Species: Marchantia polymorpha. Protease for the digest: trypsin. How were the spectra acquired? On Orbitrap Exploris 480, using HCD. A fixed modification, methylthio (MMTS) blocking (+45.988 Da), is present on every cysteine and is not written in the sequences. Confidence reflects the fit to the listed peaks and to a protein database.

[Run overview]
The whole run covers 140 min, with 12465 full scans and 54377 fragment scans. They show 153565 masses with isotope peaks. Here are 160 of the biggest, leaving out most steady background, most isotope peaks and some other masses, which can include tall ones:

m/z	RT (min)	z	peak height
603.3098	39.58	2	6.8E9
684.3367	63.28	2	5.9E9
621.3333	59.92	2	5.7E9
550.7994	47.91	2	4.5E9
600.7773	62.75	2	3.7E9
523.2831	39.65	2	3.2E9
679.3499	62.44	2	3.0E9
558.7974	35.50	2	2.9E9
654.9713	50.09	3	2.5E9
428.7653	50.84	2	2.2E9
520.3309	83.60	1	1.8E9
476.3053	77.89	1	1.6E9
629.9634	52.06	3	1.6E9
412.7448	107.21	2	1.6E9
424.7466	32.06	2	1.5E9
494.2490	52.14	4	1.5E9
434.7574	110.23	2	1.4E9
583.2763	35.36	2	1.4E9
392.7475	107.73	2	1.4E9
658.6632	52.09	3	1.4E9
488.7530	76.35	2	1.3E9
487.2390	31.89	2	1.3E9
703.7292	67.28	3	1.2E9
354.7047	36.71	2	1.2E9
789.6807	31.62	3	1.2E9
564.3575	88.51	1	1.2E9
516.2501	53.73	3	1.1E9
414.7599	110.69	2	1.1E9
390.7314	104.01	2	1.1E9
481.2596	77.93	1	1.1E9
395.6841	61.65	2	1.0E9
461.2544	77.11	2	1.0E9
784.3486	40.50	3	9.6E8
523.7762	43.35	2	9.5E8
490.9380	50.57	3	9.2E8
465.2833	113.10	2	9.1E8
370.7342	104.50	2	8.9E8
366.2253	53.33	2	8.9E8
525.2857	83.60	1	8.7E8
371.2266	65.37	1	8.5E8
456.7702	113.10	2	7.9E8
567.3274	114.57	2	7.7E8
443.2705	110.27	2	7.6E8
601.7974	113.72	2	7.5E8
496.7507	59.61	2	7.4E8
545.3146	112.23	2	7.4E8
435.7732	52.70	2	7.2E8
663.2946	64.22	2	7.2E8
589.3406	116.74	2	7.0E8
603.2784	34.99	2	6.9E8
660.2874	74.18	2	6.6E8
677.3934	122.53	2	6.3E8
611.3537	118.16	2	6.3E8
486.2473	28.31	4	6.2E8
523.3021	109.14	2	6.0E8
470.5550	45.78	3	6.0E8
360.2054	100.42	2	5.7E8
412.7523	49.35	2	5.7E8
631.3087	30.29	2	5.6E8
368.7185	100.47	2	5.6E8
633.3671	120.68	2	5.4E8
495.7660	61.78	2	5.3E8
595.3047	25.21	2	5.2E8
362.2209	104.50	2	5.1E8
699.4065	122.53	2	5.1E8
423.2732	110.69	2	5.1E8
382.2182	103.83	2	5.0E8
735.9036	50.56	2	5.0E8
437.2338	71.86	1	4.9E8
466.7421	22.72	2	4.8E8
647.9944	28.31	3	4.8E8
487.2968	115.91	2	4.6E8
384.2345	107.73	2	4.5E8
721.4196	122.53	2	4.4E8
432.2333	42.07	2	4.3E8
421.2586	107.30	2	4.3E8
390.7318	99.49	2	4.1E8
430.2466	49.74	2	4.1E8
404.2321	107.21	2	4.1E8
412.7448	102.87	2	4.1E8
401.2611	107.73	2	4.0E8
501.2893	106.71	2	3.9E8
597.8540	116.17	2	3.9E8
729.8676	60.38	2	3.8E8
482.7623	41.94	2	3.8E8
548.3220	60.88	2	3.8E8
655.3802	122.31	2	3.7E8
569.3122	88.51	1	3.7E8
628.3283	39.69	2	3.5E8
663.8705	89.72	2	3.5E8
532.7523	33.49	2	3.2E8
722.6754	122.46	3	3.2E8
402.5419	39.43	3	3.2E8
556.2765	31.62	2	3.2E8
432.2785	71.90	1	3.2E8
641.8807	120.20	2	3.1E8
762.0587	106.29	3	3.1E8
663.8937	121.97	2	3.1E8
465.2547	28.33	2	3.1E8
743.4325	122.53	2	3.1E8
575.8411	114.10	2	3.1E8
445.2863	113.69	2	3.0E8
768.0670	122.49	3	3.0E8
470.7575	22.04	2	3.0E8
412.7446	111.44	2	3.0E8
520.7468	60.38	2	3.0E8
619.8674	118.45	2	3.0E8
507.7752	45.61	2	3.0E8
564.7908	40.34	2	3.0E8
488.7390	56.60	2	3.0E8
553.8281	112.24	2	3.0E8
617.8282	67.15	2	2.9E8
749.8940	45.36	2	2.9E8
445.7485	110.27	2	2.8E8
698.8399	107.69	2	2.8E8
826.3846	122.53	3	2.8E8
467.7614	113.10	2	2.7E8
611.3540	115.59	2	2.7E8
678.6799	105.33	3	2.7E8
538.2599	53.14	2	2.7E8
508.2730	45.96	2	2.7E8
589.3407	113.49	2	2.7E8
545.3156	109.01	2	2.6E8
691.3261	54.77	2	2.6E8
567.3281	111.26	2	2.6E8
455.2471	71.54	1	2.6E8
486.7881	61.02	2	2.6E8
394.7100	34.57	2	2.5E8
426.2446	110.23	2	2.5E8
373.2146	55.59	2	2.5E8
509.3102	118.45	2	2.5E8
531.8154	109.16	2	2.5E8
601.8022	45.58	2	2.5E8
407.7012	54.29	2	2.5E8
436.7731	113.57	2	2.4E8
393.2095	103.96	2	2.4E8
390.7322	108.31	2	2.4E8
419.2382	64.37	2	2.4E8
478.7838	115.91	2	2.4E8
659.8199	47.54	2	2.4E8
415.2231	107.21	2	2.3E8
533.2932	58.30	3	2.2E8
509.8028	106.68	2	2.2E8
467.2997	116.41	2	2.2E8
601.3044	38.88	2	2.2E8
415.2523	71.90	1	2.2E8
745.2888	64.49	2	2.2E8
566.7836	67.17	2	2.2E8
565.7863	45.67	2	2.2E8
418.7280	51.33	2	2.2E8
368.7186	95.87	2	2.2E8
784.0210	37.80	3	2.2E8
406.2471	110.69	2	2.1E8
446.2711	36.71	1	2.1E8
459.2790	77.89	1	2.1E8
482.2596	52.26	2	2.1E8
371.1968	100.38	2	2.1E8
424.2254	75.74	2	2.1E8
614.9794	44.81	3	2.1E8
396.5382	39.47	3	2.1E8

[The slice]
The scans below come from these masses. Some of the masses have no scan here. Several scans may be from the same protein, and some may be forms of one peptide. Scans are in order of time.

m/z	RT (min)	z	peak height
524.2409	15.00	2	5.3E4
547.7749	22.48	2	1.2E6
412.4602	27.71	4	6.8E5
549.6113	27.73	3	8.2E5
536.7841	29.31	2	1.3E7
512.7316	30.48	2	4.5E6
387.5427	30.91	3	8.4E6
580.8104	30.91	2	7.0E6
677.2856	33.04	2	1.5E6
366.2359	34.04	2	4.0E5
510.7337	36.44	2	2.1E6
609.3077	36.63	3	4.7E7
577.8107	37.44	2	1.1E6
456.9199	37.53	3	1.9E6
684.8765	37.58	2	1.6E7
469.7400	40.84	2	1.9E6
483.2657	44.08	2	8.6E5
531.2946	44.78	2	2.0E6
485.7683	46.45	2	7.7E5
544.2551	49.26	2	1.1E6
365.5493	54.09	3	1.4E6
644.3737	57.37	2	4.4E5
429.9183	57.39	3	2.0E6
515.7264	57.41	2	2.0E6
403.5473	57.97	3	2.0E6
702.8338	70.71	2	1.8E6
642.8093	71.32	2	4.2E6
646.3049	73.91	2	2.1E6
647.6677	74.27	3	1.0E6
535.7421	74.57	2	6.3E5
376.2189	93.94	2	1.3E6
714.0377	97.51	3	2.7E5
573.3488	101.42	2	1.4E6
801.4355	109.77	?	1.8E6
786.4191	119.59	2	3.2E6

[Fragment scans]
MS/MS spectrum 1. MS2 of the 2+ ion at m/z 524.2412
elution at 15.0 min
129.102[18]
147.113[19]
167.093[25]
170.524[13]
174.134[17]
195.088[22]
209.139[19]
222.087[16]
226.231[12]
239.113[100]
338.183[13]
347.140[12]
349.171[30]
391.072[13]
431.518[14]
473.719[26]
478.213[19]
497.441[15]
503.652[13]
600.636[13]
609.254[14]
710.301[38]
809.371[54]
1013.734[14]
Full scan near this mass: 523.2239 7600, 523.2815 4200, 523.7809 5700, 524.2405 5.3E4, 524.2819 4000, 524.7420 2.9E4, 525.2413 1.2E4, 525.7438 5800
Labelled peaks:
- 129.102: y1-H2O
- 147.113: y1
- 239.113: b2
- 338.183: b3
- 347.140: y6-NH3²⁺
- 349.171: y3
- 473.719: y8²⁺
- 478.213: y4
- 609.254: y5
- 710.301: y6
- 809.371: y7
Proposed peptides:
1. THVTMESDK - near certain, 99%
From: Clathrin heavy chain (AXG93_2402s1260, A0A176VTJ1)

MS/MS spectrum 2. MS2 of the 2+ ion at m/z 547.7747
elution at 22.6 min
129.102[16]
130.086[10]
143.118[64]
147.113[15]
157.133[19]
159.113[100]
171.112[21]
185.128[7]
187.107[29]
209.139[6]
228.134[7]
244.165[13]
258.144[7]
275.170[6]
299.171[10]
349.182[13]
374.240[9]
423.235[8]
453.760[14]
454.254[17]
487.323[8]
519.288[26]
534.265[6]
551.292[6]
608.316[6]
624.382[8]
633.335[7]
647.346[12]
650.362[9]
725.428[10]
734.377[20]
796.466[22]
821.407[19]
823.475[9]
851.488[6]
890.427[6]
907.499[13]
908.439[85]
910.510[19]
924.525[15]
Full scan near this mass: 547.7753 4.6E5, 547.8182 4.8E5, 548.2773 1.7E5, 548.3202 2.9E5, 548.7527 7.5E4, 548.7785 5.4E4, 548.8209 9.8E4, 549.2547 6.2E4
Labelled peaks:
- 143.118: GI-CO internal
- 159.113: a2
- 171.112: GI internal
- 187.107: b2
- 258.144: GIS internal
- 299.171: QGI internal
- 349.182: y3
- 519.288: y5
- 647.346: y6
- 734.377: y7
- 821.407: y8
- 890.427: y9-H2O
- 908.439: y9
Proposed peptides:
1. SVSSSQGISSR - near certain, 99%
From: Auxin efflux carrier component (Mp_3g21660, A0AAF6B3B2)

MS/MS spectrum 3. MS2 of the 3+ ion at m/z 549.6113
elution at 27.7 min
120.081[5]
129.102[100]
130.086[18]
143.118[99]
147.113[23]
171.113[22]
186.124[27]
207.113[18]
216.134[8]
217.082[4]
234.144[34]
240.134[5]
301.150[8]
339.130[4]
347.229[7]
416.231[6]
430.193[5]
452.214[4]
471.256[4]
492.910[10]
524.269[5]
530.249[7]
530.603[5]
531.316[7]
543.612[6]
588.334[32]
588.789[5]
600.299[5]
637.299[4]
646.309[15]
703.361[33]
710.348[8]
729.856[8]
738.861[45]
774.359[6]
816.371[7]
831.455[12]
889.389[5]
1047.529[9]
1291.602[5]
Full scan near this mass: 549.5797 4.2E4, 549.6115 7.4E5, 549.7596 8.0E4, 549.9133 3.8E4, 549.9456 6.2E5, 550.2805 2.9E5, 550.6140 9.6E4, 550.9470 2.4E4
Labelled peaks:
- 129.102: y1-H2O
- 130.086: y1-NH3
- 143.118: a2
- 147.113: y1
- 171.113: b2
- 186.124: GK internal
- 216.134: y2-H2O
- 217.082: ES internal
- 234.144: y2
- 301.150: GKD internal
- 347.229: y3
- 416.231: y8²⁺
- 430.193: GKDE internal
- 471.256: b5
- 492.910: y14³⁺
- 524.269: y10²⁺
- 530.249: b10²⁺
- 530.603: y15³⁺
- 531.316: y5
- 543.612: parent-H2O³⁺
- 588.334: y6
- 588.789: y11²⁺
- 600.299: b6
- 637.299: y12-H2O²⁺
- 646.309: y12²⁺
- 703.361: y7
- 710.348: y13²⁺
- 729.856: y14-H2O²⁺
- 738.861: y14²⁺
- 816.371: b8
- 831.455: y8
- 1047.529: y10
- 1291.602: y12
Proposed peptides:
1. GLGKDESEKDGPSLSK - near certain, 99%
From: Auxin efflux carrier component (Mp_3g21660, A0AAF6B3B2)

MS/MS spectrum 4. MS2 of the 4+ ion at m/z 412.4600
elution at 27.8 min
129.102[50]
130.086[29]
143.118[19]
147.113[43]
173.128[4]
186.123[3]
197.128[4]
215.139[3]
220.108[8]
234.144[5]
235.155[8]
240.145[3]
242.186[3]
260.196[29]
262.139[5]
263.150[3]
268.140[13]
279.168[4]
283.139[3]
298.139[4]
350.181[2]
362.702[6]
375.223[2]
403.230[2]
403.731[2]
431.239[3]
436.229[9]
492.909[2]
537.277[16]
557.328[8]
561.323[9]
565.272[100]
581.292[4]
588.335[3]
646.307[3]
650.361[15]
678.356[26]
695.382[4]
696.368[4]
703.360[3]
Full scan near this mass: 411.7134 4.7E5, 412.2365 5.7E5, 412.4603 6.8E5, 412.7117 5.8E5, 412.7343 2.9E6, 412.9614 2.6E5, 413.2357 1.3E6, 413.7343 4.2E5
Same neutral mass as scan 3, at another charge and at about the same time. Recurring here: that scan's y1, y2, y6, y7, y12²⁺ and y14³⁺.
Labelled peaks:
- 129.102: y1-H2O
- 130.086: y1-NH3
- 143.118: a2
- 147.113: y1
- 234.144: y2
- 492.909: y14³⁺
- 588.335: y6
- 646.307: y12²⁺
- 703.360: y7
Proposed peptides:
1. GLGKDESEKDGPSLSK - very likely, 90%
From: Auxin efflux carrier component (Mp_3g21660, A0AAF6B3B2)

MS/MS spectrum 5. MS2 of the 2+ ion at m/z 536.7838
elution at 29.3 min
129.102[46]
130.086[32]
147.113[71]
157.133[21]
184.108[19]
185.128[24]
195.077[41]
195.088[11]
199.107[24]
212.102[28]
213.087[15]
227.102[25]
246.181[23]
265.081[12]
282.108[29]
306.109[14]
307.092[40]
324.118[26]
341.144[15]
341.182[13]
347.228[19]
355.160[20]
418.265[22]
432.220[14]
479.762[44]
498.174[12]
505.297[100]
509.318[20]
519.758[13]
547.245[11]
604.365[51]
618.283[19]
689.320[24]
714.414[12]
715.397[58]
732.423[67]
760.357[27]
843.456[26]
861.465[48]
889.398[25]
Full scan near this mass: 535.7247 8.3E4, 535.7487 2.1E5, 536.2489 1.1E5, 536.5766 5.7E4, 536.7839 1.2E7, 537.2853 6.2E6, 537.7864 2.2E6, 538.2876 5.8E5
Labelled peaks:
- 129.102: y1-H2O
- 130.086: y1-NH3
- 147.113: y1
- 184.108: a2
- 195.077: b2-NH3
- 199.107: PE-CO internal
- 212.102: b2
- 227.102: PE internal
- 246.181: y2
- 324.118: b3-NH3
- 341.144: b3
- 347.228: y3
- 355.160: PEQ internal
- 418.265: y4
- 479.762: y9²⁺
- 505.297: y5
- 604.365: y6
- 714.414: y7-H2O
- 715.397: y7-NH3
- 732.423: y7
- 843.456: y8-H2O
- 861.465: y8
Proposed peptides:
1. NPEQVSATVK - near certain, 99%
From: Clathrin heavy chain (AXG93_2402s1260, A0A176VTJ1)

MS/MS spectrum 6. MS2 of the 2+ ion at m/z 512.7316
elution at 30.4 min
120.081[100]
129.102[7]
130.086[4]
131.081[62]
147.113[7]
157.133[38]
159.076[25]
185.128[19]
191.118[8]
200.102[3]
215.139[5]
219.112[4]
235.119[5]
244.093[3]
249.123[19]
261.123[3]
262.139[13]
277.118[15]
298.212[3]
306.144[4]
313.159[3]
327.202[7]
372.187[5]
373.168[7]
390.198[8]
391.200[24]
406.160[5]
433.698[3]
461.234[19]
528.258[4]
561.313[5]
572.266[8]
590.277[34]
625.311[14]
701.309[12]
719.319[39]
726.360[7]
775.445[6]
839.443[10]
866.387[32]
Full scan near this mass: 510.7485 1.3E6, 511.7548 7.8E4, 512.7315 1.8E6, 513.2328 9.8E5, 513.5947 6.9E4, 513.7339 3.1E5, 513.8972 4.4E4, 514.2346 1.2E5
Labelled peaks:
- 120.081: F immonium
- 129.102: y1-H2O
- 130.086: y1-NH3
- 131.081: a2
- 147.113: y1
- 159.076: b2
- 191.118: AF-CO internal
- 200.102: AQ internal
- 219.112: AF internal
- 244.093: QD internal
- 249.123: FE-CO internal
- 262.139: y2
- 277.118: FE internal
- 306.144: b3
- 372.187: y3-H2O
- 373.168: y3-NH3
- 390.198: y3
- 406.160: FEE internal
- 433.698: y7²⁺
- 461.234: y4
- 572.266: y5-H2O
- 590.277: y5
- 701.309: y6-H2O
- 719.319: y6
- 866.387: y7
Proposed peptides:
1. SAFEEAQDK - near certain, 99%
From: RanBD1 domain-containing protein (AXG93_3105s1000, A0A176WK04)
Likely interfering peptide: ALLTPHPM[Oxidation]K [z=2] - b2 185.128, b3 298.212, y3 391.200, y4 528.258, y5 625.311, y6 726.360, y7 839.443

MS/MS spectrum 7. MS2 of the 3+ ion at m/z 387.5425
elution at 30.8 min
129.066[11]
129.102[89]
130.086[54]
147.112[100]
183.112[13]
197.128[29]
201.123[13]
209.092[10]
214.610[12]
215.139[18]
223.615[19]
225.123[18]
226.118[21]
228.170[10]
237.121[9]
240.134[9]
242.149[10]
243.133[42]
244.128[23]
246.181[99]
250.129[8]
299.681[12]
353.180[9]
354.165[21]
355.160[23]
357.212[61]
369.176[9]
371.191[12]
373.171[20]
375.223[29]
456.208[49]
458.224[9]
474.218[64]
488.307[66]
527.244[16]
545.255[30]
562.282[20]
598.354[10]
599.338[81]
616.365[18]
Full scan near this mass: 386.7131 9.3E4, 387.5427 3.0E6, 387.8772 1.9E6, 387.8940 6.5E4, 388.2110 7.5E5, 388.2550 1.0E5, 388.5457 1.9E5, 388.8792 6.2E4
Labelled peaks:
- 129.102: y1-H2O
- 130.086: y1-NH3
- 147.112: y1
- 215.139: LE-CO internal
- 225.123: LE-H2O internal
- 226.118: b2-H2O
- 228.170: y2-H2O
- 242.149: QL internal
- 243.133: LE internal
- 244.128: b2
- 246.181: y2
- 299.681: y5-H2O²⁺
- 353.180: QLE-H2O internal
- 355.160: b3-H2O
- 357.212: y3-H2O
- 371.191: QLE internal
- 373.171: b3
- 375.223: y3
- 456.208: b4-H2O
- 458.224: b8²⁺
- 474.218: b4
- 488.307: y4
- 527.244: b5-H2O
- 545.255: b5
- 598.354: y5-H2O
- 599.338: y5-NH3
- 616.365: y5
Proposed peptides:
1. DKETAQLEVK - near certain, 99%
From: Clathrin heavy chain (AXG93_2402s1260, A0A176VTJ1)

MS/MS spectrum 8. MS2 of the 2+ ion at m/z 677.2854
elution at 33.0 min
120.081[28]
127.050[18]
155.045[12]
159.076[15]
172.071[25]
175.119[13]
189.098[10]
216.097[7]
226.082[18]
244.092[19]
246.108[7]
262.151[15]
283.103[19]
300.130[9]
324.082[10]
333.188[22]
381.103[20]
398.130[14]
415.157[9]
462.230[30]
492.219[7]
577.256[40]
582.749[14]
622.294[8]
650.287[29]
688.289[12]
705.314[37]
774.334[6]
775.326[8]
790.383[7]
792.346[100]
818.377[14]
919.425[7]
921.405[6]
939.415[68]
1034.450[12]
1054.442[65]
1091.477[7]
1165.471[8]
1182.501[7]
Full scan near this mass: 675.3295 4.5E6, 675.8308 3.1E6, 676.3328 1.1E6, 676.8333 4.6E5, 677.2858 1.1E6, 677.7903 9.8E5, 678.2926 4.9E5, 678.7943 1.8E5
Labelled peaks:
- 120.081: F immonium
- 155.045: b2-NH3
- 159.076: AS internal
- 172.071: b2
- 175.119: y1
- 216.097: SQ internal
- 244.092: QD internal
- 262.151: y2
- 283.103: b3-NH3
- 300.130: b3
- 333.188: y3
- 398.130: b4-NH3
- 415.157: b4
- 462.230: y4
- 577.256: y5
- 582.749: y10-H2O²⁺
- 688.289: y6-NH3
- 705.314: y6
- 774.334: y7-H2O
- 775.326: y7-NH3
- 792.346: y7
- 921.405: y8-H2O
- 939.415: y8
- 1054.442: y9
- 1165.471: y10-NH3
- 1182.501: y10
Proposed peptides:
1. GNQDFSQDEASR - near certain, 99%
From: Auxin efflux carrier component (Mp_3g21660, A0AAF6B3B2)

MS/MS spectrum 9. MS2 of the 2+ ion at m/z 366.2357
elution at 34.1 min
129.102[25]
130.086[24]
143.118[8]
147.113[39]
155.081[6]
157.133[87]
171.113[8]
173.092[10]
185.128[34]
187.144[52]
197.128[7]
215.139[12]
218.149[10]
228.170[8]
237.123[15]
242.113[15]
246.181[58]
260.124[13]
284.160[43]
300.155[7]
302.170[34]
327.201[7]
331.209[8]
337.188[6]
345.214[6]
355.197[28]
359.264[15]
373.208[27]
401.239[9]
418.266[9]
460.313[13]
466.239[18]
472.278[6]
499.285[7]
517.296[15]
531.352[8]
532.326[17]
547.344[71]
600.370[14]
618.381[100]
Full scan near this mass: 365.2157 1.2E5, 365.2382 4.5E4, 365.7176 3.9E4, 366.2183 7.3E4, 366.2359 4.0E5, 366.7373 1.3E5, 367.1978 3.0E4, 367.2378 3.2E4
Labelled peaks:
- 129.102: y1-H2O
- 130.086: y1-NH3
- 147.113: y1
- 157.133: a2
- 185.128: b2
- 187.144: TL-CO internal
- 197.128: TL-H2O internal
- 215.139: TL internal
- 228.170: y2-H2O
- 242.113: AST-H2O internal
- 246.181: y2
- 260.124: AST internal
- 284.160: STL-H2O internal
- 302.170: STL internal
- 345.214: a4
- 355.197: b4-H2O
- 359.264: y3
- 373.208: b4
- 401.239: STLV internal
- 460.313: y4
- 547.344: y5
- 600.370: y6-H2O
- 618.381: y6
Proposed peptides:
1. LASTLVK - near certain, 99%
From: Clathrin heavy chain (AXG93_2402s1260, A0A176VTJ1)

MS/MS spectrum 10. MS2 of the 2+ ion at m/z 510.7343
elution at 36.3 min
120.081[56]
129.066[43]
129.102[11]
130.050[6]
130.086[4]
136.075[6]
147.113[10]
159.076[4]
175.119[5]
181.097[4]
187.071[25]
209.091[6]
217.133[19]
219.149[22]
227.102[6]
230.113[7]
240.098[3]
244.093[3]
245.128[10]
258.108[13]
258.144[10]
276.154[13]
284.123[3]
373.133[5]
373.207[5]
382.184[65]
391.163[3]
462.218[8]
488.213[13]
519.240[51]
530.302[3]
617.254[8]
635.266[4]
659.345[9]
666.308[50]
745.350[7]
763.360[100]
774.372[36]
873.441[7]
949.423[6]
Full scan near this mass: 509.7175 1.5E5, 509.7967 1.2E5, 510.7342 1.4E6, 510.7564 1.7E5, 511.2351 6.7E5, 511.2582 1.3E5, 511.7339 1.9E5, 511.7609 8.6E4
Labelled peaks:
- 120.081: F immonium
- 129.066: b2
- 129.102: y1-H2O
- 130.086: y1-NH3
- 147.113: y1
- 159.076: GE-CO internal
- 187.071: GE internal
- 209.091: EP-H2O internal
- 217.133: PF-CO internal
- 227.102: EP internal
- 230.113: a3
- 240.098: b3-H2O
- 244.093: GGE internal
- 245.128: PF internal
- 258.108: b3
- 258.144: y2-H2O
- 276.154: y2
- 284.123: GEP internal
- 373.133: GGEE internal
- 382.184: y7²⁺
- 391.163: FGGE internal
- 462.218: y4
- 488.213: PFGGE internal
- 519.240: y5
- 617.254: PFGGEE internal
- 666.308: y6
- 745.350: y7-H2O
- 763.360: y7
- 949.423: y9
Proposed peptides:
1. AGEPFGGEEK - near certain, 99%
From: RanBD1 domain-containing protein (AXG93_3105s1000, A0A176WK04)

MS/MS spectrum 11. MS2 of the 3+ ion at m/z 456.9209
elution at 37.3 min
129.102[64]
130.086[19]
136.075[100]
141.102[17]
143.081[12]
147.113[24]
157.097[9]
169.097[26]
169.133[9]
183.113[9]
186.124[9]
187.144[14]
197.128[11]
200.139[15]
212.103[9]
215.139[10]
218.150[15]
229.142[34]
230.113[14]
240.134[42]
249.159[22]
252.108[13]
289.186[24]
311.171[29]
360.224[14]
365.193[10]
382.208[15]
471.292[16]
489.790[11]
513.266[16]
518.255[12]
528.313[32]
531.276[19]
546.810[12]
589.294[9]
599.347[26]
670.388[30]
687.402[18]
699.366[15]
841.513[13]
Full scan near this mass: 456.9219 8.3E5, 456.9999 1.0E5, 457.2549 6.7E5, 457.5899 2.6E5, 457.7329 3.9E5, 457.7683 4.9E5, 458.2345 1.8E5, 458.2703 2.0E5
Labelled peaks:
- 129.102: y1-H2O
- 130.086: y1-NH3
- 147.113: y1
- 187.144: a2
- 197.128: b2-H2O
- 200.139: y2-H2O
- 215.139: b2
- 218.150: y2
- 229.142: y5²⁺
- 240.134: PAA internal
- 289.186: y3
- 311.171: PAAA internal
- 360.224: y4
- 382.208: PAAAA internal
- 513.266: b5-H2O
- 528.313: y6
- 531.276: b5
- 599.347: y7
- 670.388: y8
- 699.366: b7
Proposed peptides:
1. LTTQSPAAAAPAAAK - near certain, 99%
From: Uncharacterized protein (AXG93_1231s1040, A0A176VRN6)

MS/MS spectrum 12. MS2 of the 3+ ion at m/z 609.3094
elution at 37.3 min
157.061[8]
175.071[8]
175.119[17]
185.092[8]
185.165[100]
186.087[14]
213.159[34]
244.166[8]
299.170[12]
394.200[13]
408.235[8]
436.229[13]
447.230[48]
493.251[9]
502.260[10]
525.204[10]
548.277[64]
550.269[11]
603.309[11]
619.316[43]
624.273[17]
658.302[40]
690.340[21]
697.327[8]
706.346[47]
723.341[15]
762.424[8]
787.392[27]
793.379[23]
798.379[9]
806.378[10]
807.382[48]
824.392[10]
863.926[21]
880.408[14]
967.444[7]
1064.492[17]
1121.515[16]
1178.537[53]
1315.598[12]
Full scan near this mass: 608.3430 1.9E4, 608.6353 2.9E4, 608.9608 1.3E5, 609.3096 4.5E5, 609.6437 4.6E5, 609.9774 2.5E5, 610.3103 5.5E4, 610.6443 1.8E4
Labelled peaks: no ion series assigned
Proposed peptides: not identified

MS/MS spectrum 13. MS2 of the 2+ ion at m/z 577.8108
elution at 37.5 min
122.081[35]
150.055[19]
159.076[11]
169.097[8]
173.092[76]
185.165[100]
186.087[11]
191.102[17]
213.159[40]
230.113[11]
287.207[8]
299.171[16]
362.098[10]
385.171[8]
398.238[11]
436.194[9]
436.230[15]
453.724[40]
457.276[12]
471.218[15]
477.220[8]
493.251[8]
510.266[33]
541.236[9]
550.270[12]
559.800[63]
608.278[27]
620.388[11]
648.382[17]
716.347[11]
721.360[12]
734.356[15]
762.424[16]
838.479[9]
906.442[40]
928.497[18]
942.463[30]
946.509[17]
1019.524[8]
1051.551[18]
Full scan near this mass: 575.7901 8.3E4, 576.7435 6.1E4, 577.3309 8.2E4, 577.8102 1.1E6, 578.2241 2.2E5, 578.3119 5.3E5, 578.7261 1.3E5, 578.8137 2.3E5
Labelled peaks:
- 230.113: b2
- 457.276: y5
- 838.479: y10
Proposed peptides:
1. TQSPAAAAPAAAK - toss-up, 40%
From: Uncharacterized protein (AXG93_1231s1040, A0A176VRN6), if the peptide is right

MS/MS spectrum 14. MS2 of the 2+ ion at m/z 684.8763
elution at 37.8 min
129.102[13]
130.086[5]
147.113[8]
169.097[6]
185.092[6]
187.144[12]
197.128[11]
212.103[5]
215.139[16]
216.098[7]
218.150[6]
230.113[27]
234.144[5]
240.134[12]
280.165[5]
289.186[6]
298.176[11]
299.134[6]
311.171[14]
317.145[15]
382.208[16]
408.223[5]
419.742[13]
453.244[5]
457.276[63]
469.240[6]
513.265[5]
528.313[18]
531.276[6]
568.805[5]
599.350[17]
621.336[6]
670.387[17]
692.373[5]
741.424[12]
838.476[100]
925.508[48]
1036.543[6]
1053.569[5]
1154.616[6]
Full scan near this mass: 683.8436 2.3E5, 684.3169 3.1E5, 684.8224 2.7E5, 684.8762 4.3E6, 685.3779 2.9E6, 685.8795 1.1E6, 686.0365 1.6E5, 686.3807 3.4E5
Same neutral mass as scan 11, in a different charge state. The peaks in common include that scan's b2, b5, y1, y2, y3, y6, y7 and y8.
Labelled peaks:
- 129.102: y1-H2O
- 130.086: y1-NH3
- 147.113: y1
- 169.097: PA internal
- 185.092: SP internal
- 187.144: a2
- 197.128: b2-H2O
- 212.103: TQ-H2O internal
- 215.139: b2
- 216.098: QS internal
- 218.150: y2
- 230.113: TQ internal
- 240.134: PAA internal
- 289.186: y3
- 298.176: b3-H2O
- 299.134: TQS-H2O internal
- 311.171: PAAA internal
- 317.145: TQS internal
- 382.208: PAAAA internal
- 419.742: y10²⁺
- 457.276: y5
- 513.265: b5-H2O
- 528.313: y6
- 531.276: b5
- 568.805: y13-H2O²⁺
- 599.350: y7
- 670.387: y8
- 741.424: y9
- 838.476: y10
- 925.508: y11
- 1036.543: y12-NH3
- 1053.569: y12
- 1154.616: y13
Proposed peptides:
1. LTTQSPAAAAPAAAK - near certain, 99%
From: Uncharacterized protein (AXG93_1231s1040, A0A176VRN6)

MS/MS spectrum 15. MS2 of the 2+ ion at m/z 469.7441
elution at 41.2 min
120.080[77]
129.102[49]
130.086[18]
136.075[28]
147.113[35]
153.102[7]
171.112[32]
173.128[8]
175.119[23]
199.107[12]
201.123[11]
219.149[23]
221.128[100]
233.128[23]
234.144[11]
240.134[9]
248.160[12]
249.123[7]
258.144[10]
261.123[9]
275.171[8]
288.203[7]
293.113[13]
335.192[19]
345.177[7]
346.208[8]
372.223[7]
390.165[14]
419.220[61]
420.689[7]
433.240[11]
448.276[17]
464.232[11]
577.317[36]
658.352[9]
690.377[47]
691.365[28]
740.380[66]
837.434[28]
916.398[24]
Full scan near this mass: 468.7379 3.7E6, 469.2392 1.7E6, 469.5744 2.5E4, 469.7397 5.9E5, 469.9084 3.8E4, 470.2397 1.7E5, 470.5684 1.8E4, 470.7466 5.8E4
Labelled peaks:
- 129.102: y1-H2O
- 130.086: y1-NH3
- 136.075: Y immonium
- 147.113: y1
- 171.112: a2
- 199.107: b2
- 248.160: y2
- 335.192: y3
- 390.165: PYE internal
- 419.220: y7²⁺
- 448.276: y4
- 577.317: y5
- 740.380: y6
- 837.434: y7
Proposed peptides:
1. TPYELSTK - near certain, 99%
From: CTP synthase (AXG93_1923s1840, A0A176VDH8)

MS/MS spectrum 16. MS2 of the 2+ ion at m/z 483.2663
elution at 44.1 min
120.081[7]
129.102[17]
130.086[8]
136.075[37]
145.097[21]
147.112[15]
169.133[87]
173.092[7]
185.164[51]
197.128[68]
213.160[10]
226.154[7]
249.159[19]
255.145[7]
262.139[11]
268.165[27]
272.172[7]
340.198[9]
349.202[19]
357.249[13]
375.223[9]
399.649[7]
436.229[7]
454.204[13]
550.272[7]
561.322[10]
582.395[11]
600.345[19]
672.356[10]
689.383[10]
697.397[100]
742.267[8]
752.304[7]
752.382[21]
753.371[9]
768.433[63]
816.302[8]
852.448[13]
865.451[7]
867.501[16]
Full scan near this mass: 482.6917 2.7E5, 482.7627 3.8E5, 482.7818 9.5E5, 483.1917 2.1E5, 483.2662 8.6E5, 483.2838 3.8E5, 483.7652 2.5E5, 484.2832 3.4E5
Labelled peaks:
- 129.102: y1-H2O
- 130.086: y1-NH3
- 136.075: Y immonium
- 147.112: y1
- 249.159: a2
- 262.139: y2
- 375.223: y3
- 561.322: y5
- 672.356: y6-NH3
- 689.383: y6
- 852.448: y7
Proposed peptides:
1. IYQSVIDK - near certain, 99%
From: CTP synthase (AXG93_1923s1840, A0A176VDH8)

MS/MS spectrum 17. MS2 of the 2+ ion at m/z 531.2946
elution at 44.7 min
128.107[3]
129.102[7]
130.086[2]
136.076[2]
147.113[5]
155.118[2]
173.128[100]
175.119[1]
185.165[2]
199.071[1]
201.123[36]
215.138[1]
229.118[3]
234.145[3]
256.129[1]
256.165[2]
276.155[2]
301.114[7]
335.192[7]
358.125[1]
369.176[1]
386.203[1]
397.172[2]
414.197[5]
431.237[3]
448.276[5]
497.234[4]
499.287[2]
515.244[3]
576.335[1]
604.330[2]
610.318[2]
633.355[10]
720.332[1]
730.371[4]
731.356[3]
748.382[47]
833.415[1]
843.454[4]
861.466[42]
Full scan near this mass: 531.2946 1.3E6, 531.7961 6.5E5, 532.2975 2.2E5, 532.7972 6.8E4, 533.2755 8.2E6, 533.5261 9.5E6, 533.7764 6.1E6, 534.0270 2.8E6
Labelled peaks:
- 129.102: y1-H2O
- 130.086: y1-NH3
- 147.113: y1
- 173.128: a2
- 201.123: b2
- 215.138: LT internal
- 229.118: IN[Deamidated] internal
- 234.145: y2
- 301.114: N[Deamidated]GQ internal
- 335.192: y3
- 414.197: IN[Deamidated]GQ internal
- 431.237: y8²⁺
- 448.276: y4
- 576.335: y5
- 633.355: y6
- 730.371: y7-H2O
- 731.356: y7-NH3
- 748.382: y7
- 843.454: y8-H2O
- 861.466: y8
Proposed peptides:
1. TVIN[Deamidated]GQLTSK - near certain, 99%
From: Clathrin heavy chain (AXG93_2402s1260, A0A176VTJ1)

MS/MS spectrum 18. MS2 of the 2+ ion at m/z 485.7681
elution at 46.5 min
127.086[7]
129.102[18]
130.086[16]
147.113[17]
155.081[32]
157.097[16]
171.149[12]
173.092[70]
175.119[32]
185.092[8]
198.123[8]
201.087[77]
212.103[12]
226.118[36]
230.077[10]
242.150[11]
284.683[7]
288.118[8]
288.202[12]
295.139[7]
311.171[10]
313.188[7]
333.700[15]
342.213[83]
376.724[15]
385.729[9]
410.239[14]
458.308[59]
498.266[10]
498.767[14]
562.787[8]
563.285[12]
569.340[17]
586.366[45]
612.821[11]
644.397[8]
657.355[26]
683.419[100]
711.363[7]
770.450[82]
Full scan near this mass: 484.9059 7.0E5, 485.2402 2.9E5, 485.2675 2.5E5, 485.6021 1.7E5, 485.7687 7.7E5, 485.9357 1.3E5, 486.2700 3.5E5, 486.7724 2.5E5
Labelled peaks:
- 157.097: SP-CO internal
- 173.092: a2
- 175.119: y1
- 185.092: SP internal
- 198.123: PQ-CO internal
- 201.087: b2
- 226.118: PQ internal
- 288.118: b3
- 288.202: y2
- 333.700: y6-NH3²⁺
- 342.213: y6²⁺
- 376.724: y7-H2O²⁺
- 385.729: y7²⁺
- 458.308: y4
- 569.340: y5-NH3
- 586.366: y5
- 683.419: y6
- 770.450: y7
Proposed peptides:
1. AESPQGILR - near certain, 99%
From: Clathrin heavy chain (AXG93_2402s1260, A0A176VTJ1)

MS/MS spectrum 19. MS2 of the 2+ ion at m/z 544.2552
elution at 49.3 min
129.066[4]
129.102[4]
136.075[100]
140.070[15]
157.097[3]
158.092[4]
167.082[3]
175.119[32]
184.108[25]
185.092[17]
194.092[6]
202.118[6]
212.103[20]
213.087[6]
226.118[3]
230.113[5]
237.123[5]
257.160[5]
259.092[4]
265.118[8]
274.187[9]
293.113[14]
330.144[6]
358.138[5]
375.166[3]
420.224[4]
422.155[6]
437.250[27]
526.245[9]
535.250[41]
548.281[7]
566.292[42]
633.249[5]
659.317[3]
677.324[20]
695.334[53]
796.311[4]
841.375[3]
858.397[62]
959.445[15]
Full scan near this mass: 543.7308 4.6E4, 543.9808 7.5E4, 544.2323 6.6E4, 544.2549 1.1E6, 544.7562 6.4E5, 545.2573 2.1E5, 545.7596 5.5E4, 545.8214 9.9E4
Labelled peaks:
- 136.075: Y immonium
- 158.092: y1-NH3
- 175.119: y1
- 202.118: a2
- 212.103: b2-H2O
- 213.087: b2-NH3
- 230.113: b2
- 237.123: TY-CO internal
- 257.160: y2-NH3
- 259.092: EE internal
- 265.118: TY internal
- 274.187: y2
- 293.113: YE internal
- 375.166: b3-H2O
- 420.224: y3-NH3
- 422.155: YEE internal
- 437.250: y3
- 535.250: parent-H2O²⁺
- 548.281: y4-H2O
- 566.292: y4
- 633.249: b5-H2O
- 677.324: y5-H2O
- 695.334: y5
- 796.311: b6-H2O
- 841.375: y6-NH3
- 858.397: y6
- 959.445: y7
Proposed peptides:
1. QTYEEYVR - near certain, 99%
From: Auxin efflux carrier component (Mp_3g21660, A0AAF6B3B2)

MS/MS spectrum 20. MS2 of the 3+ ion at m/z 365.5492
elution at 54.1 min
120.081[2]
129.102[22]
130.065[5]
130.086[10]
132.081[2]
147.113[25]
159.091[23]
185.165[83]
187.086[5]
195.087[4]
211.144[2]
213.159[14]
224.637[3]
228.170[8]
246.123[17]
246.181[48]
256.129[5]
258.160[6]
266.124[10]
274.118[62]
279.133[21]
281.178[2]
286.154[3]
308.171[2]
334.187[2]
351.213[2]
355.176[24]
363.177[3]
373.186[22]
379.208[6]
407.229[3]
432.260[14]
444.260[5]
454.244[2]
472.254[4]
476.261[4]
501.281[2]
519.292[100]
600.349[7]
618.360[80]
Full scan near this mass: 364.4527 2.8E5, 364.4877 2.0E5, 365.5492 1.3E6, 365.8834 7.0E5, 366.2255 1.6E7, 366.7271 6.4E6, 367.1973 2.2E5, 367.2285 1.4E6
Labelled peaks:
- 266.124: b3
- 279.133: y2
- 351.213: a4
- 379.208: b4
- 407.229: y3
- 476.261: b5
Proposed peptides:
1. AGHLPLVKPY - likely, 80%
From: Clathrin heavy chain (AXG93_2402s1260, A0A176VTJ1), if the peptide is right

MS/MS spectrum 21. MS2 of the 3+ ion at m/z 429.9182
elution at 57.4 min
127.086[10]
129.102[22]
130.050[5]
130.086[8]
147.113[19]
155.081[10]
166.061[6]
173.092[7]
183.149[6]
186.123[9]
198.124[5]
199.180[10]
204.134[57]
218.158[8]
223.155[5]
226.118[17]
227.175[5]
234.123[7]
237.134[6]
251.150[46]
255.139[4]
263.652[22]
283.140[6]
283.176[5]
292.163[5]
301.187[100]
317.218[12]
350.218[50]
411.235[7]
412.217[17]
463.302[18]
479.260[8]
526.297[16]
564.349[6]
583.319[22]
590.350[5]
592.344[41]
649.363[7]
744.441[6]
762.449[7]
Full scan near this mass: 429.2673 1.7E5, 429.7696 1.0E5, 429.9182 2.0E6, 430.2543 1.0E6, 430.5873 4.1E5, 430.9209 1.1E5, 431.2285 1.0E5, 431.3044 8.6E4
Labelled peaks:
- 127.086: GP-CO internal
- 129.102: y1-H2O
- 130.086: y1-NH3
- 147.113: y1
- 155.081: GP internal
- 186.123: y2-H2O
- 198.124: PQ-CO internal
- 204.134: y2
- 223.155: a2
- 226.118: PQ internal
- 237.134: HV internal
- 251.150: b2
- 255.139: y5-NH3²⁺
- 263.652: y5²⁺
- 283.140: GPQ internal
- 283.176: y3-H2O
- 292.163: y6²⁺
- 301.187: y3
- 350.218: b3
- 411.235: y4-H2O
- 412.217: y4-NH3
- 463.302: b4
- 479.260: HVIE internal
- 526.297: y5
- 564.349: a5
- 583.319: y6
- 592.344: b5
- 744.441: b7-H2O
- 762.449: b7
Proposed peptides:
1. LHVIELGPQPGK - near certain, 99%
From: Clathrin heavy chain (AXG93_2402s1260, A0A176VTJ1)

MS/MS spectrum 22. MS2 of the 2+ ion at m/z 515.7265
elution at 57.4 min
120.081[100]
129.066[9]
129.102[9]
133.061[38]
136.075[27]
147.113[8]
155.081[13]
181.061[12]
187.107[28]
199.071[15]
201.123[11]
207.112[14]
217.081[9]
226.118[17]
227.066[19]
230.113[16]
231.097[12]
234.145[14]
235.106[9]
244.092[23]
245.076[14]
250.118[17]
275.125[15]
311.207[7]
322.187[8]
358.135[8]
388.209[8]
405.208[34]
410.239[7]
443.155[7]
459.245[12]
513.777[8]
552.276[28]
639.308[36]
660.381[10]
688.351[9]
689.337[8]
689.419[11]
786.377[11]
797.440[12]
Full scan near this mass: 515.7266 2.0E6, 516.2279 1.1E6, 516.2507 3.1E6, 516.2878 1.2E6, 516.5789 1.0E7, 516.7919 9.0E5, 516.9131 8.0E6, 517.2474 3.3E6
Labelled peaks:
- 120.081: F immonium
- 129.102: y1-H2O
- 147.113: y1
- 207.112: FS-CO internal
- 217.081: a2
- 227.066: b2-H2O
- 234.145: y2
- 235.106: FS internal
- 245.076: b2
- 405.208: y4
- 552.276: y5
- 639.308: y6
- 786.377: y7
Proposed peptides:
1. EDFSFGNSK - near certain, 99%
From: Auxin efflux carrier component (Mp_3g21660, A0AAF6B3B2)

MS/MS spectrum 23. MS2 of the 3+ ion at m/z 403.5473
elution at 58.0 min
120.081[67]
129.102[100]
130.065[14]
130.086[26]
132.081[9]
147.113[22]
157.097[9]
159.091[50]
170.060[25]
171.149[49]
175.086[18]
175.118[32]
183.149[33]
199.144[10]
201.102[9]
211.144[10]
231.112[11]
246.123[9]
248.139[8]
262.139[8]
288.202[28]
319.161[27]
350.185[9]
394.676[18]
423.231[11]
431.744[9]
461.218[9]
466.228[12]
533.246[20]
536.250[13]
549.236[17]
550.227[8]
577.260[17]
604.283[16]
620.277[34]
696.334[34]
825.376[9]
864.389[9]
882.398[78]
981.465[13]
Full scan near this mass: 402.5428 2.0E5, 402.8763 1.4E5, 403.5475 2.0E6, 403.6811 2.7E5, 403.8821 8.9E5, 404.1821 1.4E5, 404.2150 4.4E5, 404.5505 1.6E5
Labelled peaks:
- 120.081: F immonium
- 129.102: y1-H2O
- 130.086: y1-NH3
- 147.113: y1
- 211.144: b2-NH3
- 262.139: y2
- 319.161: y3
- 466.228: y4
- 696.334: y6
- 825.376: y7
- 864.389: y8-H2O
- 882.398: y8
- 981.465: y9
Proposed peptides:
1. KVVGEFT[Dehydrated]FGDK - likely, 80%
2. KVVGE[Dehydrated]FTFGDK - long shot, 10%
The doubt is over which residue is modified.
From: Uncharacterized protein (AXG93_1231s1040, A0A176VRN6)

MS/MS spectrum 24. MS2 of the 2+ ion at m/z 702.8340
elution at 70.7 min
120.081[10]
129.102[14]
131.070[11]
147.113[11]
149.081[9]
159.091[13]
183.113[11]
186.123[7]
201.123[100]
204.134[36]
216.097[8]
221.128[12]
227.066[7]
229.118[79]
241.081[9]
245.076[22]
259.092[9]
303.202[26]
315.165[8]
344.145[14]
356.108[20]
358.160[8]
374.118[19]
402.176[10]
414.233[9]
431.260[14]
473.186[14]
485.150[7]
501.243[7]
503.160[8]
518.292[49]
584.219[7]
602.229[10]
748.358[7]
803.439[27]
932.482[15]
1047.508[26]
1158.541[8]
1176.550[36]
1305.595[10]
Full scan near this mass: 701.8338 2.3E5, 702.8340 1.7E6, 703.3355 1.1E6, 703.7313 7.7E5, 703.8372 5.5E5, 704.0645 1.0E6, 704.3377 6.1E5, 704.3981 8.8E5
Labelled peaks:
- 129.102: y1-H2O
- 147.113: y1
- 159.091: W immonium
- 186.123: y2-H2O
- 201.123: a2
- 204.134: y2
- 216.097: SQ internal
- 227.066: ED-H2O internal
- 229.118: b2
- 241.081: EE-H2O internal
- 245.076: ED internal
- 259.092: EE internal
- 303.202: y3
- 315.165: SQV internal
- 344.145: DEV internal
- 356.108: EED-H2O internal
- 358.160: b3
- 374.118: EED internal
- 402.176: WSQ internal
- 414.233: y4-NH3
- 431.260: y4
- 473.186: b4
- 501.243: VWSQ internal
- 503.160: EEDE internal
- 518.292: y5
- 584.219: b5-H2O
- 602.229: b5
- 803.439: y7
- 932.482: y8
- 1047.508: y9
- 1158.541: y10-H2O
- 1176.550: y10
- 1305.595: y11
Proposed peptides:
1. VEEDEVWSQVGK - near certain, 99%
From: Clathrin heavy chain (AXG93_2402s1260, A0A176VTJ1)

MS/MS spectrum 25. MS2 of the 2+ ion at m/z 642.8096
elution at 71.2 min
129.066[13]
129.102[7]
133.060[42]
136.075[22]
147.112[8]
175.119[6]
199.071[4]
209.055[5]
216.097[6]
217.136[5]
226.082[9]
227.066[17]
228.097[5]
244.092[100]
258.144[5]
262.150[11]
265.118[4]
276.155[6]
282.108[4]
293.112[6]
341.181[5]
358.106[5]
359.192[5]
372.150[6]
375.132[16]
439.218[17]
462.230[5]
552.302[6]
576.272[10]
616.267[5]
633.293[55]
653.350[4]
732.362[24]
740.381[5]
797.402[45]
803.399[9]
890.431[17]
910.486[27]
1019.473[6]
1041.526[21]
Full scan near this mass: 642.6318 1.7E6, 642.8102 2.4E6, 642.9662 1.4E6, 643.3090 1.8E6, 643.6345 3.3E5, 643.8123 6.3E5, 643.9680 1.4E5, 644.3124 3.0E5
Labelled peaks:
- 129.102: y1-H2O
- 136.075: Y immonium
- 147.112: y1
- 216.097: a2
- 226.082: b2-H2O
- 227.066: b2-NH3
- 244.092: b2
- 258.144: y2-H2O
- 265.118: YE-CO internal
- 276.155: y2
- 293.112: YE internal
- 358.106: b3-NH3
- 359.192: LGST internal
- 375.132: b3
- 439.218: y3
- 552.302: y4
- 653.350: y5
- 740.381: y6
- 797.402: y7
- 910.486: y8
- 1041.526: y9
Proposed peptides:
1. DQMLGSTLYEK - near certain, 99%
From: Uncharacterized protein (AXG93_1231s1040, A0A176VRN6)

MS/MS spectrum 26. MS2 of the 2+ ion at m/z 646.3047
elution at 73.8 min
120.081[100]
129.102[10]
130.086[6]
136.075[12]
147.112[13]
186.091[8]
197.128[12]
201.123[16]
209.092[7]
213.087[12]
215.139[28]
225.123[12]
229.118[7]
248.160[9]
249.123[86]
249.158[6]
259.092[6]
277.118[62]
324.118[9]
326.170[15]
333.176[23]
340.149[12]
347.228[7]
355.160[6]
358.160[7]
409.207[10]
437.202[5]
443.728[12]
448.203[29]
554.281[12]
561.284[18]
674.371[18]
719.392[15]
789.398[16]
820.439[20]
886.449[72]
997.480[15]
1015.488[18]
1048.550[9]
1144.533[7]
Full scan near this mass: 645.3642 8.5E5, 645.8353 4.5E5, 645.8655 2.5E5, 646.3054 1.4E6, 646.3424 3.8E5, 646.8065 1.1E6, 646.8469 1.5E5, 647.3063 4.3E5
Labelled peaks:
- 120.081: F immonium
- 129.102: y1-H2O
- 130.086: y1-NH3
- 147.112: y1
- 201.123: DL-CO internal
- 213.087: PD internal
- 229.118: DL internal
- 249.123: a2
- 259.092: EE internal
- 277.118: b2
- 326.170: PDL internal
- 333.176: y3
- 443.728: y8²⁺
- 448.203: y4
- 554.281: PDLID internal
- 561.284: y5
- 674.371: y6
- 789.398: y7
- 886.449: y8
- 997.480: y9-H2O
- 1015.488: y9
- 1144.533: y10
Proposed peptides:
1. FEEPDLIDGEK - near certain, 99%
From: Uncharacterized protein (AXG93_1231s1040, A0A176VRN6)

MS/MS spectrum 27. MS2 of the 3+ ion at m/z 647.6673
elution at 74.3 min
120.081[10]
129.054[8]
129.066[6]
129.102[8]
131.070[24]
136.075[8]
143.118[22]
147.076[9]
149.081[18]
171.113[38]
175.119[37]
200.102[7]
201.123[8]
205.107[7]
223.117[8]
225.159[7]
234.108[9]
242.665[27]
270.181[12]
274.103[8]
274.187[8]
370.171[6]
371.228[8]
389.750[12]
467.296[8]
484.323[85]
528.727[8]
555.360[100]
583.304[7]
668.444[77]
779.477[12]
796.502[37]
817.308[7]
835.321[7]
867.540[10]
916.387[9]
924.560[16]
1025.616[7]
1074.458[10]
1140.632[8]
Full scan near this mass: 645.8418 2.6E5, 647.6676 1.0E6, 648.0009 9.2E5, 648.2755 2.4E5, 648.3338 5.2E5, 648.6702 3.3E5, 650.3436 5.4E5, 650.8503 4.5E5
Labelled peaks:
- 129.066: GA internal
- 143.118: a2
- 171.113: b2
- 175.119: y1
- 200.102: AQ internal
- 201.123: VT internal
- 242.665: y4²⁺
- 270.181: b3
- 274.103: TGD internal
- 274.187: y2
- 371.228: b4
- 467.296: y4-NH3
- 484.323: y4
- 555.360: y5
- 668.444: y6
- 779.477: y7-NH3
- 796.502: y7
- 867.540: y8
- 916.387: b9
- 924.560: y9
- 1025.616: y10
- 1074.458: b11
- 1140.632: y11
Proposed peptides:
1. VAVTGDEEDTGAQIAPIVR - near certain, 99%
From: RanBD1 domain-containing protein (AXG93_3105s1000, A0A176WK04)

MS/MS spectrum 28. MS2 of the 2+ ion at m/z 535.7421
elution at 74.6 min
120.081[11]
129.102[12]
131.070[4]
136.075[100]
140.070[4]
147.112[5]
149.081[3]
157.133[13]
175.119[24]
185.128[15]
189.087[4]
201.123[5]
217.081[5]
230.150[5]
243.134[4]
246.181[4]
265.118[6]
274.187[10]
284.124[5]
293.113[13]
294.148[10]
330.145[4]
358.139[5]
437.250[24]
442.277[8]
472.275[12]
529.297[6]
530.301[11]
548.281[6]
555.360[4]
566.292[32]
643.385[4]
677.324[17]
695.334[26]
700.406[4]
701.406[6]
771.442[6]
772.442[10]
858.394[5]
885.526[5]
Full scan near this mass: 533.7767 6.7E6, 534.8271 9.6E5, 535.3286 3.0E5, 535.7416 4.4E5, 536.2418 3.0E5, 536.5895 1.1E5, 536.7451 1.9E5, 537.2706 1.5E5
Against scan 19, this peptide measures about 17.03 Da lighter. Shared peaks include scan 19's y1, y2, y3, y4, y5 and y6.
Labelled peaks:
- 136.075: Y immonium
- 175.119: y1
- 265.118: TY internal
- 274.187: y2
- 293.113: YE internal
- 358.139: b3-H2O
- 437.250: y3
- 548.281: y4-H2O
- 566.292: y4
- 677.324: y5-H2O
- 695.334: y5
- 858.394: y6
Proposed peptides:
1. [Gln->pyro-Glu]-QTYEEYVR - near certain, 99%
From: Auxin efflux carrier component (Mp_3g21660, A0AAF6B3B2)

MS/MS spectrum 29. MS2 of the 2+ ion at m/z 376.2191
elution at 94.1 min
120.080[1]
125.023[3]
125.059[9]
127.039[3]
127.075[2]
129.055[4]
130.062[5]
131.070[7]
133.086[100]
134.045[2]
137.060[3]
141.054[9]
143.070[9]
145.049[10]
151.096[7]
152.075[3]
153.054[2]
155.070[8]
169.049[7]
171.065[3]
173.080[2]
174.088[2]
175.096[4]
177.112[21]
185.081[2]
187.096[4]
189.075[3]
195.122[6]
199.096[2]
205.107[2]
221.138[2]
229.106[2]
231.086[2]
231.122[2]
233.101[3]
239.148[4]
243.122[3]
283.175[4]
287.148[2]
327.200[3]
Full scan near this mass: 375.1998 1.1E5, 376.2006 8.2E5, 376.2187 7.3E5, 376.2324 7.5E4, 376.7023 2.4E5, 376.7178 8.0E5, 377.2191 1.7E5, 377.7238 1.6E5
Labelled peaks: no ion series assigned
Proposed peptides: unassigned

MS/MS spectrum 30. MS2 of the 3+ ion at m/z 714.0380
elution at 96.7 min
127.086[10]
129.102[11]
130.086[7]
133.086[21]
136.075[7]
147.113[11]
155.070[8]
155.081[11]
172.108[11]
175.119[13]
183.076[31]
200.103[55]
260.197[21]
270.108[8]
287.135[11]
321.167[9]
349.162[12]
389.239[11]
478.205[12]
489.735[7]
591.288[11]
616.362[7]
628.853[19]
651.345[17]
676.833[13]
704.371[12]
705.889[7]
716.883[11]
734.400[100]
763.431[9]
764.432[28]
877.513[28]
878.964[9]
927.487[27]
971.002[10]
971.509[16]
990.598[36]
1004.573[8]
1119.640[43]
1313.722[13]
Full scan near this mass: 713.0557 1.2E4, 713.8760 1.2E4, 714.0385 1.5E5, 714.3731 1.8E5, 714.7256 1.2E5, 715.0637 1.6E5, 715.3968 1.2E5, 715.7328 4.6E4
Labelled peaks:
- 129.102: y1-H2O
- 130.086: y1-NH3
- 147.113: y1
- 172.108: a2
- 183.076: b2-NH3
- 200.103: b2
- 260.197: y2
- 270.108: b3-NH3
- 287.135: b3
- 389.239: y3
- 616.362: y5
- 763.431: y6
- 878.964: y15²⁺
- 927.487: y16²⁺
- 971.002: y17²⁺
- 971.509: y17²⁺+i
- 1004.573: y8
Proposed peptides:
1. AQSPGTTQDHLQIFNIELK - near certain, 99%
From: Clathrin heavy chain (AXG93_2402s1260, A0A176VTJ1)

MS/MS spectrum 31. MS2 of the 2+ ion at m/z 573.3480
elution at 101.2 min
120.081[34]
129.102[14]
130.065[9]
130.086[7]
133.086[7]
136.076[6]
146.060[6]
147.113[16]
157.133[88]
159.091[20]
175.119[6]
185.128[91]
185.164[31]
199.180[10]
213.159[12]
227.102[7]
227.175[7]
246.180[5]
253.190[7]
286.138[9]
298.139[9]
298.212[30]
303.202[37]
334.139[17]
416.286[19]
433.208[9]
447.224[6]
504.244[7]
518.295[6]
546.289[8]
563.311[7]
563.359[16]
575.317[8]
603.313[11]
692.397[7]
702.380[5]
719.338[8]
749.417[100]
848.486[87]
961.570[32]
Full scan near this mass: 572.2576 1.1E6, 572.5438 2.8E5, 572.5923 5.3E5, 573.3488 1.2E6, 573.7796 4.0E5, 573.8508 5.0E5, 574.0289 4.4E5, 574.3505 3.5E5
Labelled peaks:
- 120.081: F immonium
- 129.102: y1-H2O
- 130.086: y1-NH3
- 147.113: y1
- 157.133: a2
- 185.128: b2
- 185.164: IV-CO internal
- 199.180: LI-CO internal
- 213.159: IV internal
- 227.175: LI internal
- 246.180: y2
- 286.138: VGE internal
- 298.212: b3
- 303.202: y3
- 334.139: GEF internal
- 416.286: y4
- 433.208: VGEF internal
- 447.224: GEFI internal
- 563.359: y5
- 692.397: y6
- 749.417: y7
- 848.486: y8
- 961.570: y9
Proposed peptides:
1. ALIVGEFIGVK - near certain, 99%
From: Uncharacterized protein (AXG93_1231s1040, A0A176VRN6)

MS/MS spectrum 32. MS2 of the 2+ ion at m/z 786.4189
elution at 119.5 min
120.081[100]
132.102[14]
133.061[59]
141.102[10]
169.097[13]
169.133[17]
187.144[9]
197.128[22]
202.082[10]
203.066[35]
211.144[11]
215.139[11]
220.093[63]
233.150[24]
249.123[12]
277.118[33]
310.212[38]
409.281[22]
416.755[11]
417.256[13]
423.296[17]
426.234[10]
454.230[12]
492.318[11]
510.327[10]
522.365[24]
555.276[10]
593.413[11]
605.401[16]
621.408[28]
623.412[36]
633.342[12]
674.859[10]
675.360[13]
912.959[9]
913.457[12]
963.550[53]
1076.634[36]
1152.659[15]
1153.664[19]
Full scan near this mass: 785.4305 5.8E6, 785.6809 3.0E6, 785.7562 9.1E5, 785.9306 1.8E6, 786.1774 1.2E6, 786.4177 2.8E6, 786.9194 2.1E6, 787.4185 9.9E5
Labelled peaks:
- 120.081: F immonium
- 133.061: y1
- 169.133: PV-CO internal
- 197.128: PV internal
- 202.082: y2-H2O
- 203.066: y2-NH3
- 211.144: b2
- 220.093: y2
- 249.123: FE-CO internal
- 277.118: FE internal
- 310.212: b3
- 409.281: PVLV internal
- 423.296: b4
- 454.230: PEGGI internal
- 510.327: PVLVT internal
- 522.365: b5
- 605.401: b6-H2O
- 623.412: b6
- 963.550: b10
- 1076.634: b11
Proposed peptides:
1. IPVLVTPEGGIFESN - near certain, 99%
From: Uncharacterized protein (AXG93_1231s1040, A0A176VRN6)

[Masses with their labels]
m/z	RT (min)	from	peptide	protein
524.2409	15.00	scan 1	THVTMESDK	Clathrin heavy chain (A0A176VTJ1)
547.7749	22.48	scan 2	SVSSSQGISSR	Auxin efflux carrier component (A0AAF6B3B2)
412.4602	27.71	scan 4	GLGKDESEKDGPSLSK	Auxin efflux carrier component (A0AAF6B3B2)
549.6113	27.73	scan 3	GLGKDESEKDGPSLSK	Auxin efflux carrier component (A0AAF6B3B2)
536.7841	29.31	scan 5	NPEQVSATVK	Clathrin heavy chain (A0A176VTJ1)
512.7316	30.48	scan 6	SAFEEAQDK	RanBD1 domain-containing protein (A0A176WK04)
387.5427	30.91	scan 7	DKETAQLEVK	Clathrin heavy chain (A0A176VTJ1)
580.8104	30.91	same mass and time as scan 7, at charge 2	DKETAQLEVK	Clathrin heavy chain (A0A176VTJ1)
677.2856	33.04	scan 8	GNQDFSQDEASR	Auxin efflux carrier component (A0AAF6B3B2)
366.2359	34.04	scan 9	LASTLVK	Clathrin heavy chain (A0A176VTJ1)
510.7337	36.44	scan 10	AGEPFGGEEK	RanBD1 domain-containing protein (A0A176WK04)
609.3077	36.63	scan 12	unassigned	-
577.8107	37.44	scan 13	TQSPAAAAPAAAK (only a guess)	Uncharacterized protein (A0A176VRN6), if the peptide is right
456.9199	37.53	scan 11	LTTQSPAAAAPAAAK	Uncharacterized protein (A0A176VRN6)
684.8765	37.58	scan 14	LTTQSPAAAAPAAAK	Uncharacterized protein (A0A176VRN6)
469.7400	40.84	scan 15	TPYELSTK	CTP synthase (A0A176VDH8)
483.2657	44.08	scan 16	IYQSVIDK	CTP synthase (A0A176VDH8)
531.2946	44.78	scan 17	TVIN[Deamidated]GQLTSK	Clathrin heavy chain (A0A176VTJ1)
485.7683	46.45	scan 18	AESPQGILR	Clathrin heavy chain (A0A176VTJ1)
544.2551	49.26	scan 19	QTYEEYVR	Auxin efflux carrier component (A0AAF6B3B2)
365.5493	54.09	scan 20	AGHLPLVKPY (uncertain)	Clathrin heavy chain (A0A176VTJ1), if the peptide is right
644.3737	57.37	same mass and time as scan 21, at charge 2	LHVIELGPQPGK	Clathrin heavy chain (A0A176VTJ1)
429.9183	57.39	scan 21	LHVIELGPQPGK	Clathrin heavy chain (A0A176VTJ1)
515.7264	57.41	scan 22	EDFSFGNSK	Auxin efflux carrier component (A0AAF6B3B2)
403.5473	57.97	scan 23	KVVGEFT[Dehydrated]FGDK (site uncertain)	Uncharacterized protein (A0A176VRN6)
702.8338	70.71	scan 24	VEEDEVWSQVGK	Clathrin heavy chain (A0A176VTJ1)
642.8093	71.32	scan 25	DQMLGSTLYEK	Uncharacterized protein (A0A176VRN6)
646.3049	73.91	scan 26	FEEPDLIDGEK	Uncharacterized protein (A0A176VRN6)
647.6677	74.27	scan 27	VAVTGDEEDTGAQIAPIVR	RanBD1 domain-containing protein (A0A176WK04)
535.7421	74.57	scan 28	[Gln->pyro-Glu]-QTYEEYVR	Auxin efflux carrier component (A0AAF6B3B2)
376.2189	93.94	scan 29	unassigned	-
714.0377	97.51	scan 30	AQSPGTTQDHLQIFNIELK	Clathrin heavy chain (A0A176VTJ1)
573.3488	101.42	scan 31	ALIVGEFIGVK	Uncharacterized protein (A0A176VRN6)
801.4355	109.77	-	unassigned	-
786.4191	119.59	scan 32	IPVLVTPEGGIFESN	Uncharacterized protein (A0A176VRN6)

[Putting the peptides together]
- Scans 1, 5, 7, 9, 17, 18, 21, 24 and 30: 9 peptides of Clathrin heavy chain (AXG93_2402s1260, A0A176VTJ1). These scans cover residues 29-37, 84-102, 232-253, 398-406, 998-1007, 1116-1127, 1241-1247 and 1630-1639 of its 1702 residues. Scan 20 may belong here too.
- Scans 2, 3, 4, 8, 19, 22 and 28: 5 peptides of Auxin efflux carrier component (Mp_3g21660, A0AAF6B3B2). These scans cover residues 209-219, 416-427 and 497-529 of its 719 residues.
- Scans 6, 10 and 27: 3 peptides of RanBD1 domain-containing protein (AXG93_3105s1000, A0A176WK04). These scans cover residues 2-11, 59-77 and 195-203 of its 240 residues.
- Scans 11, 14, 23, 25, 26, 31 and 32: 6 peptides of Uncharacterized protein (AXG93_1231s1040, A0A176VRN6). These scans cover residues 57-67, 93-107, 118-128, 240-265 and 445-455 of its 463 residues. Scan 13 may belong here too.
- Scans 15 and 16: 2 peptides of CTP synthase (AXG93_1923s1840, A0A176VDH8). These scans cover residues 93-100 and 565-572 of its 684 residues.